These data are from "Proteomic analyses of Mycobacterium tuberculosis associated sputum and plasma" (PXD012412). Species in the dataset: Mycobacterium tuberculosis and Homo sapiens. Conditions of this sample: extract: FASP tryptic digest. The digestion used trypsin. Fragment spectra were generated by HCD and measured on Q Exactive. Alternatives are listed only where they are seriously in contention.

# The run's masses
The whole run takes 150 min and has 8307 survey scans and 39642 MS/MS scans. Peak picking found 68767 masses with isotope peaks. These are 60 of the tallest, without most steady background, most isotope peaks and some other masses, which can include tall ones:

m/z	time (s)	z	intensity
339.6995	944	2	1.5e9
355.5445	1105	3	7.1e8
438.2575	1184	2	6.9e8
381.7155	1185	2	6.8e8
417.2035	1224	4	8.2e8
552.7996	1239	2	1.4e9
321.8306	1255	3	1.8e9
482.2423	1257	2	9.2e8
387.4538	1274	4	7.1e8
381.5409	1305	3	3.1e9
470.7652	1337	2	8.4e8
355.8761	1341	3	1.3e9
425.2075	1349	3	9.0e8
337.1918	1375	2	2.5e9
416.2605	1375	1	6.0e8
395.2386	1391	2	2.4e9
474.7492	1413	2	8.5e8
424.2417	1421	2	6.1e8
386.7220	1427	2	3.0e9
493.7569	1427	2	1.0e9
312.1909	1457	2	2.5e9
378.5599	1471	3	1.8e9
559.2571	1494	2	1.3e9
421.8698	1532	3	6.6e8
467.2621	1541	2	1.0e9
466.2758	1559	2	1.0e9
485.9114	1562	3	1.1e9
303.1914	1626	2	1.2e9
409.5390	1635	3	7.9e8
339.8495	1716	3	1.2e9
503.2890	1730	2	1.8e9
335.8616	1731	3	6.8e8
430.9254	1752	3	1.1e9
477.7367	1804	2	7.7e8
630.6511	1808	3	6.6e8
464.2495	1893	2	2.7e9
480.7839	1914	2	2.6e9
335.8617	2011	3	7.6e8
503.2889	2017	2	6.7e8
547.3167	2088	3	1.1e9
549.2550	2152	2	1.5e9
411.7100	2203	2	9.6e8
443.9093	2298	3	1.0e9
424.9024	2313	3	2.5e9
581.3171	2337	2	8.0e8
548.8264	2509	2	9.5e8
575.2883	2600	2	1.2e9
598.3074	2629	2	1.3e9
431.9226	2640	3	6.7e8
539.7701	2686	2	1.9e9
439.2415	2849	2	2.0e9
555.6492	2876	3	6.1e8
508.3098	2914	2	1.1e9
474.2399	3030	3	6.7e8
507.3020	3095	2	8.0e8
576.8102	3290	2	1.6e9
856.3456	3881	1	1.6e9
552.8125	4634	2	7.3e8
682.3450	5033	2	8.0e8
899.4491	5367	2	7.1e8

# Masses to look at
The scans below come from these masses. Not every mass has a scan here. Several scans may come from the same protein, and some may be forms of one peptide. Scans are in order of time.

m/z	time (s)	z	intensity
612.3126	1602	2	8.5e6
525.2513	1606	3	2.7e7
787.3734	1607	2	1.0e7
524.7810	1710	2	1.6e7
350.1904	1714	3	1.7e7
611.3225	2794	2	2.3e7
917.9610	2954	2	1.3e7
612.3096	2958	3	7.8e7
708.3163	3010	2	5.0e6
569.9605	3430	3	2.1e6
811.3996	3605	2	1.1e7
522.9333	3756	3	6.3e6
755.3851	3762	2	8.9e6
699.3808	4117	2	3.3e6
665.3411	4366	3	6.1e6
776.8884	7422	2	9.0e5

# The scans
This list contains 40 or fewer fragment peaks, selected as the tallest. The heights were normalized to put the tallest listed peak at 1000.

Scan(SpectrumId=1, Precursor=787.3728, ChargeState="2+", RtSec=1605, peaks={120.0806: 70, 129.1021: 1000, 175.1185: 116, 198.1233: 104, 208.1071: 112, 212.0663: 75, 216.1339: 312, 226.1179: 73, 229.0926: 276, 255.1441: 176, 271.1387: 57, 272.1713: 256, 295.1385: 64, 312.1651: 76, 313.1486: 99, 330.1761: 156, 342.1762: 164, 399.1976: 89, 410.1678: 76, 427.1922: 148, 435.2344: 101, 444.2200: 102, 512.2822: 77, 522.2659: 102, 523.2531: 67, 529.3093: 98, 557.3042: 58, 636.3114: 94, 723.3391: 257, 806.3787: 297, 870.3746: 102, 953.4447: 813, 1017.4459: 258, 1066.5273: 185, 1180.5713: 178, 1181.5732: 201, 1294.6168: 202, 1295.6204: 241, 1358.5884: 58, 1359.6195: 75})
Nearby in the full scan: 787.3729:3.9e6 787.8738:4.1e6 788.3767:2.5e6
Fragment annotation: y1 +R (175.1185) | y2 +P (272.1713) | y3 +Y (435.2344) | y4 +S (522.2659) | y5 +N (636.3114) | y6 +S (723.3391) | y7 +M[+15.9949] (870.3746) | y8 +F (1017.4459) | b2 +SK (216.1339) | b3 +N (330.1761) | b4 +N (444.2200) | b5 +I (557.3042) | y2-NH3 (255.1441) | y7-CH4SO (806.3787) | y8-CH4SO (953.4447) | y9-CH4SO (1066.5273) | y10-CH4SO (1180.5713) | y11-CH4SO (1294.6168) | b2-H2O (198.1233) | b3-H2O (312.1651) | b3-NH3 (313.1486) | b4-NH3 (427.1922) | a5 (529.3093) | internal NNI (342.1762) | Imm-F (120.0806) | y10-CH4SO isotope (1181.5732) | y11-CH4SO isotope (1295.6204)
Possible identities:
1) SKNNIFM[+15.9949]SNSYPR, probability 99%
Protein: Myeloperoxidase (MPO, P05164)

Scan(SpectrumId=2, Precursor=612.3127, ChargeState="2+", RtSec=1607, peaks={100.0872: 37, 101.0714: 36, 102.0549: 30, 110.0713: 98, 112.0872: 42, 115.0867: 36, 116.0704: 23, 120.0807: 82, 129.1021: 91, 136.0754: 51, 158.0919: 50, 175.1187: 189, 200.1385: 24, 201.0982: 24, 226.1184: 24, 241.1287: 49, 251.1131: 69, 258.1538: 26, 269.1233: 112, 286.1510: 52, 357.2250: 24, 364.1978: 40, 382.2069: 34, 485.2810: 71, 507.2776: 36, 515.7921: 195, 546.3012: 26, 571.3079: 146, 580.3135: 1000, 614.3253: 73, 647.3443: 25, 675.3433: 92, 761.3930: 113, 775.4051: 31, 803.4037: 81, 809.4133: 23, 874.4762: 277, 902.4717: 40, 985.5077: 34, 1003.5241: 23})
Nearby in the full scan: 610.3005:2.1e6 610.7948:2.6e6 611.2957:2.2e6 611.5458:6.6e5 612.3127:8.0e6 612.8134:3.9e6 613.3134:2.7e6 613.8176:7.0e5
Fragment annotation: y1 +R (175.1187) | b2 +ER (286.1510) | b4 +LF (546.3012) | b5 +E (675.3433) | b6 +Q (803.4037) | b7 +V (902.4717) | y1-NH3 (158.0919) | y3-CH4SO (357.2250) | y4-CH4SO (485.2810) | y5-CH4SO (614.3253) | y6-CH4SO (761.3930) | b2-NH3 (269.1233) | b3-NH3 (382.2069) | b8-CH4SO (985.5077) | a1 (102.0549) | a2 (258.1538) | a6 (775.4051) | a7 (874.4762) | prec-CH4SO(2+) (580.3135) | Imm-Q (101.0714) | Imm-R-NH3 (112.0872) | Imm-F (120.0807)
Possible identities:
1) ERLFEQVM[+15.9949]R, probability 99%
Protein: Myeloperoxidase (MPO, P05164)

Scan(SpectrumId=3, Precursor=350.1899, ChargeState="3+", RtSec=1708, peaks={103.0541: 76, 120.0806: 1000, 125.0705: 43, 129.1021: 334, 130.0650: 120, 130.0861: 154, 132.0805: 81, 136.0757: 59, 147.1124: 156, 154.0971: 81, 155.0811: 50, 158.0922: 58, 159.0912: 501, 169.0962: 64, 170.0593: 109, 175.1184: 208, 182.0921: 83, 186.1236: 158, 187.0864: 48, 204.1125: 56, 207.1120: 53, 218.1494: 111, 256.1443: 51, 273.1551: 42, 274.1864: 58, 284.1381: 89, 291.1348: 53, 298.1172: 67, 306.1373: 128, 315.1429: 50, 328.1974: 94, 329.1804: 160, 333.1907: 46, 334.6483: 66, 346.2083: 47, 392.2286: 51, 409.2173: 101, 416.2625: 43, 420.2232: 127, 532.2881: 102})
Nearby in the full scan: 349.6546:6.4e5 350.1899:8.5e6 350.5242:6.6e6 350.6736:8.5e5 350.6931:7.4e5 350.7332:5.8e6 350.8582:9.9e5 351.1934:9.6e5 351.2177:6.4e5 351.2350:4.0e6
Fragment annotation: y1 +K (147.1124) | y2 +A (218.1494) | y3 +Q (346.2083) | y4 +W (532.2881) | b2 +KG (186.1236) | b3 +S (273.1551) | b4 +F (420.2232) | y1-H2O (129.1021) | y1-NH3 (130.0861) | y3-H2O (328.1974) | y3-NH3 (329.1804) | b2-NH3 (169.0962) | a4 (392.2286) | internal PW-CO (256.1443) | internal PW (284.1381) | internal WQ (315.1429) | Imm-F (120.0806) | Imm-W (159.0912)
Possible identities:
1) KGSFPWQAK, probability 99%
Protein: Haptoglobin (HP, P00738) (or a close relative)

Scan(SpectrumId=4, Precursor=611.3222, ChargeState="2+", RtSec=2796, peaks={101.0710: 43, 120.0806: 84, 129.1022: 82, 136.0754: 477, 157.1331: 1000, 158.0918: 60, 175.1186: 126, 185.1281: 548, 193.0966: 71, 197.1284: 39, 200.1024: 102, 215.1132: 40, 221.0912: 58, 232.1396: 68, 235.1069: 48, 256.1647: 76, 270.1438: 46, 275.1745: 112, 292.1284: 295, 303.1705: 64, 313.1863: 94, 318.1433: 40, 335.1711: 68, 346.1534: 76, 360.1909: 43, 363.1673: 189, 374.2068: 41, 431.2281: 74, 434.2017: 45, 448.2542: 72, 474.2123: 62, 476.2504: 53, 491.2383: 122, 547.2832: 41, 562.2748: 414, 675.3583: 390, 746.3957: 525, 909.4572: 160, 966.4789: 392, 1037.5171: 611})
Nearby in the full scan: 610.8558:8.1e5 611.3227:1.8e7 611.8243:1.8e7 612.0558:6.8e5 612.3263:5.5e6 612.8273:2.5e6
Fragment annotation: y1 +R (175.1186) | y2 +G (232.1396) | y4 +QM (491.2383) | y5 +A (562.2748) | y6 +L (675.3583) | y7 +A (746.3957) | y8 +Y (909.4572) | y9 +G (966.4789) | y10 +A (1037.5171) | b2 +AI (185.1281) | b3 +A (256.1647) | b4 +G (313.1863) | b5 +Y (476.2504) | b6 +A (547.2832) | y1-NH3 (158.0918) | y2-NH3 (215.1132) | y3-NH3 (346.1534) | y4-NH3 (474.2123) | a2 (157.1331) | a5 (448.2542) | internal GY-CO (193.0966) | internal AQ (200.1024) | internal GY (221.0912) | internal YA (235.1069) | internal AGY (292.1284) | internal AGYA (363.1673) | Imm-Q (101.0710) | Imm-Y (136.0754)
Possible identities:
1) AIAGYALAQMGR, probability 99%
Protein: Complement C3 (C3, P01024)

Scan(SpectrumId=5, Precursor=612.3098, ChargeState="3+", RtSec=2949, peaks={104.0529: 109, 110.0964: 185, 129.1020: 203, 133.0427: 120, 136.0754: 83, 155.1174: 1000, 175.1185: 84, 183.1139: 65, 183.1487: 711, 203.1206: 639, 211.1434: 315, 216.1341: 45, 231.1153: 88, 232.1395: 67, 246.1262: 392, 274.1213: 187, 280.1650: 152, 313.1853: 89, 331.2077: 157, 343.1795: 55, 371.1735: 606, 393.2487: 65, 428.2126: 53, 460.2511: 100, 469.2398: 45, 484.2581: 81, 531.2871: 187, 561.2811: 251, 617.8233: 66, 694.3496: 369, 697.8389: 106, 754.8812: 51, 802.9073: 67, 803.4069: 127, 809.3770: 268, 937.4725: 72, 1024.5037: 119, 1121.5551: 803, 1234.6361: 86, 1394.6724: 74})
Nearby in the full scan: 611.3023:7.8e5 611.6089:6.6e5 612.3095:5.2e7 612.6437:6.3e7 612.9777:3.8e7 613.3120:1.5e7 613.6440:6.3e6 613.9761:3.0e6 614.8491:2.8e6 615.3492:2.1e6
Fragment annotation: y1 +R (175.1185) | y2 +G (232.1395) | y3 +V (331.2077) | y4 +E (460.2511) | y5 +A (531.2871) | y6 +Y (694.3496) | y7 +D (809.3770) | y8 +K (937.4725) | y8(2+) (469.2398) | y9 +S (1024.5037) | y10 +P (1121.5551) | y10(2+) (561.2811) | y11 +L (1234.6361) | y11(2+) (617.8233) | y12 +C[+57.0215] (1394.6724) | y12(2+) (697.8389) | y14(2+) +PI (802.9073) | b2 +VM (231.1153) | a2 (203.1206) | internal PI-CO (183.1487) | internal PI (211.1434) | internal SK (216.1341) | internal IC[+57.0215]-CO (246.1262) | internal IC[+57.0215] (274.1213) | internal PSK (313.1853) | internal PIC[+57.0215] (371.1735) | internal PSKD (428.2126) | internal PIC[+57.0215]L (484.2581) | Imm-M (104.0529) | Imm-C(cam) (133.0427) | Imm-Y (136.0754) | y14(2+) isotope (803.4069)
Possible identities:
1) VMPIC[+57.0215]LPSKDYAEVGR, probability 99%
Protein: Haptoglobin (HP, P00738)

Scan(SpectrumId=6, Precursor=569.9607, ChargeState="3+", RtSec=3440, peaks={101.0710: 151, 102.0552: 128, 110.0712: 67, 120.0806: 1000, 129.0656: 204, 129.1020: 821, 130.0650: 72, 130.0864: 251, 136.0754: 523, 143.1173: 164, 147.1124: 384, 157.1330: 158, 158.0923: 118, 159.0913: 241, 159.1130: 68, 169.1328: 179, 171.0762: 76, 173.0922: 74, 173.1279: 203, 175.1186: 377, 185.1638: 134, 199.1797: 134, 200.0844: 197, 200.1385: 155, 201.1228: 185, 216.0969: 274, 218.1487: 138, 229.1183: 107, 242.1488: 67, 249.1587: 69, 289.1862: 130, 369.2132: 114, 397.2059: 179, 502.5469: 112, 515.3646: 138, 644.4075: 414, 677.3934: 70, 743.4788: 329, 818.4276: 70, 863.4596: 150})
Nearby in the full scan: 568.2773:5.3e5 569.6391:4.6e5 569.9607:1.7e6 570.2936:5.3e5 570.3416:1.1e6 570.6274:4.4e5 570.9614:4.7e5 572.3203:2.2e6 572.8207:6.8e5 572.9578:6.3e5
Fragment annotation: y1 +K (147.1124) | y2 +A (218.1487) | y3 +A (289.1862) | y6 +FLQ (677.3934) | b2 +TN (216.0969) | y1-H2O (129.1020) | y1-NH3 (130.0864) | y2-H2O (200.1385) | y2-NH3 (201.1228) | Imm-Q (101.0710) | Imm-E (102.0552) | Imm-F (120.0806) | Imm-W (159.0913)
Possible identities:
1) TNAETAKEWFLQAAK, probability 90%
Protein: Glucose-6-phosphate isomerase (GPI, P06744)

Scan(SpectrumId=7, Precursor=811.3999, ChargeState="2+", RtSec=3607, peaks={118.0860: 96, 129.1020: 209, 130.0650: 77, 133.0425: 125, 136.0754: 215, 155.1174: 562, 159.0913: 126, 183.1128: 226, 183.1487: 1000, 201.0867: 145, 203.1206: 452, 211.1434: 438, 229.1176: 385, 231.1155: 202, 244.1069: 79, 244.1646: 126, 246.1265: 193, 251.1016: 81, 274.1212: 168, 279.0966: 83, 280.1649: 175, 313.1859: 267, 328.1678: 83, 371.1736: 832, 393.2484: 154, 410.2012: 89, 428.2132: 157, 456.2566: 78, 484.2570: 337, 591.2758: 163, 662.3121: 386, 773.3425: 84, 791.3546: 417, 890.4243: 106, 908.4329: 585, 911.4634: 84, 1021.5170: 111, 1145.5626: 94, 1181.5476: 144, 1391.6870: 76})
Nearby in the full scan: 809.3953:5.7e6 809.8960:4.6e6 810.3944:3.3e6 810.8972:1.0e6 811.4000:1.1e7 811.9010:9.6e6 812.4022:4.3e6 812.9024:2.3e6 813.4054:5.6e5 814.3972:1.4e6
Relative to scan 5, this peptide measures about 213.12 Da lighter. Recurring here: scan 5's b2. Shifted by that mass, divided by the ion's charge: scan 5's y3 to 118.0860 (y1 here), y10 to 908.4329 (y8 here), y11 to 1021.5170 (y9 here), y12 to 1181.5476 (y10 here), y12(2+) to 591.2758 (y10(2+) here).
Fragment annotation: y1 +V (118.0860) | y8 (908.4329) | y9 +L (1021.5170) | y10 +C[+57.0215] (1181.5476) | y10(2+) (591.2758) | y12 +PI (1391.6870) | b2 +VM (231.1155) | b3 +P (328.1678) | y2-H2O (229.1176) | y8-H2O (890.4243) | a2 (203.1206) | internal PSK (313.1859) | internal PIC[+57.0215] (371.1736) | internal PSKD (428.2132) | internal PIC[+57.0215]L (484.2570) | internal PSKDYA (662.3121) | Imm-C(cam) (133.0425) | Imm-Y (136.0754)
Possible identities:
1) VMPIC[+57.0215]LPSKDYAEV, probability 90%
Protein: Haptoglobin (HP, P00738)

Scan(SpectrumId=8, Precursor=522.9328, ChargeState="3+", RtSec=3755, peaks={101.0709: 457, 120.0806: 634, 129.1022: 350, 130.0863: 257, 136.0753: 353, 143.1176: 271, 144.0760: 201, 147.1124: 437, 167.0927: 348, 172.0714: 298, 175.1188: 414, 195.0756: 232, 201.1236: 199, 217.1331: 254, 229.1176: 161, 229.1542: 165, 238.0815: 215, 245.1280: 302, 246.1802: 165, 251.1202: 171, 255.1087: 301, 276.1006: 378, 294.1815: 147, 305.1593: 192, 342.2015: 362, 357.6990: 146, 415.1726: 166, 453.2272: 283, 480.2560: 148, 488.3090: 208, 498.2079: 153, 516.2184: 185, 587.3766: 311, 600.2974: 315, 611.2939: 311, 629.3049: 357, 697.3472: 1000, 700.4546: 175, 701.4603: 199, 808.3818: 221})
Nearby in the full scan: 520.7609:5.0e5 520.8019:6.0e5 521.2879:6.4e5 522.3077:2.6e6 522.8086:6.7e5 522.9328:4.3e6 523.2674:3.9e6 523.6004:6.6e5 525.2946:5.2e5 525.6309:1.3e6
Fragment annotation: y1 +R (175.1188) | y3 +MF (453.2272) | y4 +F (600.2974) | y5 +P (697.3472) | b3 +[+57.0215]-YGH (415.1726) | b4 +T (516.2184) | b5 +L (629.3049) | y2-NH3 (305.1593) | y6-NH3 (808.3818) | b4-H2O (498.2079) | b5-H2O (611.2939) | internal PF-CO (217.1331) | internal PF (245.1280) | Imm-Q (101.0709) | Imm-F (120.0806) | Imm-Y (136.0753)
Possible identities:
1) [+57.0215]-YGHTLIQPFMFR, probability 55%
2) YGH[+57.0215]TLIQPFMFR, probability 20%
3) another sequence or form, probability 25%
The fragments leave the site open.
Protein: Myeloperoxidase (MPO, P05164), if the peptide is right

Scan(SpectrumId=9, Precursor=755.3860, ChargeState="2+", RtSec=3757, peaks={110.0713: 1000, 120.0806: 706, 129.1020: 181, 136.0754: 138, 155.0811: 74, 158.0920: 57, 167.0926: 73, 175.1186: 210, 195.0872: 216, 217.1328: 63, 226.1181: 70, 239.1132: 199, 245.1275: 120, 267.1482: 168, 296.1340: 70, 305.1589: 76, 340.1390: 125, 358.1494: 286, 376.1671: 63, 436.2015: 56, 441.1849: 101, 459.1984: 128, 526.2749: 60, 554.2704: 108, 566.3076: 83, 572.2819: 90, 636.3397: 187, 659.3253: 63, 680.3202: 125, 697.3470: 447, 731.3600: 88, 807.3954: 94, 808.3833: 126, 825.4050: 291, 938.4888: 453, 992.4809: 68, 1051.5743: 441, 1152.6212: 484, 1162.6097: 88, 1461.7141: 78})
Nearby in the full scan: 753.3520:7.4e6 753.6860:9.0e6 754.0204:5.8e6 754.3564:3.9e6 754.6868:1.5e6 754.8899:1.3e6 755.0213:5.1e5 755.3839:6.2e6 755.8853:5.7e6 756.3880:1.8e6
Fragment annotation: y1 +R (175.1186) | y5 (697.3470) | y6 +Q (825.4050) | y7 +I (938.4888) | y8 +L (1051.5743) | y9 +T (1152.6212) | b3 +YGH (358.1494) | b4 +T (459.1984) | b5 +L (572.2819) | y1-NH3 (158.0920) | y2-NH3 (305.1589) | y3-NH3 (436.2015) | y5-NH3 (680.3202) | y6-NH3 (808.3833) | y10-H2O(2+) (636.3397) | b3-H2O (340.1390) | b4-H2O (441.1849) | b5-H2O (554.2704) | b11-H2O(2+) (659.3253) | internal GH-CO (167.0926) | internal GH (195.0872) | internal PF-CO (217.1328) | internal QP (226.1181) | internal HT (239.1132) | internal PF (245.1275) | internal GHT (296.1340) | internal PFM (376.1671) | Imm-H (110.0713) | Imm-F (120.0806) | Imm-Y (136.0754)
Possible identities:
1) YGHTLIQPFMFR, probability 99%
Protein: Myeloperoxidase (MPO, P05164)

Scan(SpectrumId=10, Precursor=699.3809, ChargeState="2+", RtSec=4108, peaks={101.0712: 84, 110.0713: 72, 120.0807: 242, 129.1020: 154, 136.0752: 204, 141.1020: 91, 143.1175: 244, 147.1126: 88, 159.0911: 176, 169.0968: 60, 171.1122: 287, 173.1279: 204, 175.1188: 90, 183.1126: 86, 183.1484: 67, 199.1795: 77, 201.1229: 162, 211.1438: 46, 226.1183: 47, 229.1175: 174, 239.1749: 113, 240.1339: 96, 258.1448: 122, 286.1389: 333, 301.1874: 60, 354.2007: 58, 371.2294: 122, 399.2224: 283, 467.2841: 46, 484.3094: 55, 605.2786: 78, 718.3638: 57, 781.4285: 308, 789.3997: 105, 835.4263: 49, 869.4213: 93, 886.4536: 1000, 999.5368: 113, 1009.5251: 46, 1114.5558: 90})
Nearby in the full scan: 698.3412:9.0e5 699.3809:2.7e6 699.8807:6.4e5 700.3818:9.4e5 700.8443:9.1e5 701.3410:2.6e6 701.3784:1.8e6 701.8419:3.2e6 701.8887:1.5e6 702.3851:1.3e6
Fragment annotation: y1 +R (175.1188) | y4 +NM[+57.0215]Q (605.2786) | y5 +L (718.3638) | y6 +A (789.3997) | y7 +P (886.4536) | y8 +L (999.5368) | y9 +D (1114.5558) | b2 +IG (171.1122) | b4 +LD (399.2224) | y7-NH3 (869.4213) | a2 (143.1175) | a4 (371.2294) | internal PA-CO (141.1020) | internal PA (169.0968) | internal LP-CO (183.1484) | internal LD-CO (201.1229) | internal LP (211.1438) | internal LD (229.1175) | internal GLD (286.1389) | Imm-Q (101.0712)
Possible identities:
1) IGLDLPALNM[+57.0215]QR, probability 70%
2) another sequence or form, probability 30%
Protein: Myeloperoxidase (MPO, P05164), if the peptide is right

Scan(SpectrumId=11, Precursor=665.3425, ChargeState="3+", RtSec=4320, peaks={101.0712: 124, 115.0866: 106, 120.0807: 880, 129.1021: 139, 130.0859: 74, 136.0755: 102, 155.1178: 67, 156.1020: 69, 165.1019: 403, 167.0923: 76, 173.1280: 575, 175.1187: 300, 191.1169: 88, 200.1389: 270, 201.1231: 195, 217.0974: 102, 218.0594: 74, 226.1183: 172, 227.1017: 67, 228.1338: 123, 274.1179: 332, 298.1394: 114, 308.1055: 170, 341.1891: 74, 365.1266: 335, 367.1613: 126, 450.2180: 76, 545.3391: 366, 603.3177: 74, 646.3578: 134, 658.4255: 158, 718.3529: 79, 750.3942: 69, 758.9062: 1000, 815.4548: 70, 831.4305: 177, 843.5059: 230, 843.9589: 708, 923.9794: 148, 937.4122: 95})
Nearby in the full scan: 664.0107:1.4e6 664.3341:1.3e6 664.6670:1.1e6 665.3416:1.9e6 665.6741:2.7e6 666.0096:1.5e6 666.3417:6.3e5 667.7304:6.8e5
Fragment annotation: y1 +R (175.1187) | y5 (545.3391) | y6 +L (658.4255) | y8 +GQ (843.5059) | y12(2+) (646.3578) | y14(2+) +PQ (758.9062) | y15(2+) +L (815.4548) | y16(2+) +G (843.9589) | y17(2+) +C[+57.0215] (923.9794) | b2 +FC[+57.0215] (308.1055) | b3 +G (365.1266) | y14-NH3(2+) (750.3942) | internal TV-CO (173.1280) | internal TV (201.1231) | internal C[+57.0215]G (218.0594) | internal PQ (226.1183) | Imm-Q (101.0712) | Imm-F (120.0807)
Possible identities:
1) FC[+57.0215]GLPQPETVGQLGTVLR and a sodium ion in place of a proton (+21.982 Da), position not fixed by the fragments, probability 90%
Protein: Myeloperoxidase (MPO, P05164)

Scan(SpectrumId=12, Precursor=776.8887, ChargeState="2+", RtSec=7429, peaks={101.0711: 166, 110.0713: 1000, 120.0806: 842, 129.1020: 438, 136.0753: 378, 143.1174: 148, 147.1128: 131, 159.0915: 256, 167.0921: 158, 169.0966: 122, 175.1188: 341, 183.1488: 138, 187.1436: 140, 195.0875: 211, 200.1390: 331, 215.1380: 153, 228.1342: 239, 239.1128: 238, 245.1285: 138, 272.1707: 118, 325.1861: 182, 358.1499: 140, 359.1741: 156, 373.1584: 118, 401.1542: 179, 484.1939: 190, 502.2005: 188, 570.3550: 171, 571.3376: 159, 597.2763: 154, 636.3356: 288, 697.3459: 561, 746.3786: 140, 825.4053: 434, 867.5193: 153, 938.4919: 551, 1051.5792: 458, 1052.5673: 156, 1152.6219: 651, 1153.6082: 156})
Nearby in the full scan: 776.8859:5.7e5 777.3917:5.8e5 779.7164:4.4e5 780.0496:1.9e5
Compared with scan 9, this peptide measures about 43.01 Da heavier. The peaks in common include scan 9's y1, y5, y6, y7, y8 and y9. Shifted by that mass: that scan's b3 to 401.1542, b4 to 502.2005.
Fragment annotation: y1 +R (175.1188) | y5 (697.3459) | y6 +Q (825.4053) | y7 +I (938.4919) | y8 +L (1051.5792) | y9 +T (1152.6219) | b3 +[+43.0058]-YGH (401.1542) | b4 +T (502.2005) | y10-H2O(2+) (636.3356) | b4-H2O (484.1939) | b5-H2O (597.2763) | a3 (373.1584) | internal GH-CO (167.0921) | internal TL-CO (187.1436) | internal GH (195.0875) | internal TL (215.1380) | internal HT (239.1128) | internal PF (245.1285) | Imm-Q (101.0711) | Imm-H (110.0713) | Imm-F (120.0806) | Imm-Y (136.0753)
Possible identities:
1) [+43.0058]-YGHTLIQPFMFR, probability 85%
2) another sequence or form, probability 15%
Protein: Myeloperoxidase (MPO, P05164)

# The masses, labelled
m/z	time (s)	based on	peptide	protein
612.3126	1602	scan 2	ERLFEQVM[+15.9949]R	MPO
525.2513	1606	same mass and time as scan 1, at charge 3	SKNNIFM[+15.9949]SNSYPR	MPO
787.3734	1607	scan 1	SKNNIFM[+15.9949]SNSYPR	MPO
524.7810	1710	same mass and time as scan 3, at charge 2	KGSFPWQAK	HP (or a close relative)
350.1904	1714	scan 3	KGSFPWQAK	HP (or a close relative)
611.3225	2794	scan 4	AIAGYALAQMGR	C3
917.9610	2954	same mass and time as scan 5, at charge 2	VMPIC[+57.0215]LPSKDYAEVGR	HP
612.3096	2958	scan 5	VMPIC[+57.0215]LPSKDYAEVGR	HP
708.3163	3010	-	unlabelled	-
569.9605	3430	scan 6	TNAETAKEWFLQAAK	GPI
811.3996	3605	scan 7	VMPIC[+57.0215]LPSKDYAEV	HP
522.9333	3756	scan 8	[+57.0215]-YGHTLIQPFMFR (uncertain)	MPO, if the peptide is right
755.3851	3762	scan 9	YGHTLIQPFMFR	MPO
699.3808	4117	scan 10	IGLDLPALNM[+57.0215]QR (uncertain)	MPO, if the peptide is right
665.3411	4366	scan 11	FC[+57.0215]GLPQPETVGQLGTVLR + a sodium ion in place of a proton (+21.982 Da) (site open)	MPO
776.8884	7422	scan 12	[+43.0058]-YGHTLIQPFMFR	MPO

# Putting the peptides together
- Scans 1, 2, 9, 11 and 12: 4 peptides of Myeloperoxidase (MPO, P05164). These scans cover residues 500-511, 570-578, 605-622 and 713-725 of its 745 residues. Scans 8 and 10 may belong here too.
- Scans 3, 5 and 7: 3 peptides of Haptoglobin (HP, P00738). These scans cover residues 170-178 and 262-277 of its 406 residues. 1 of the peptides could also come from a close relative.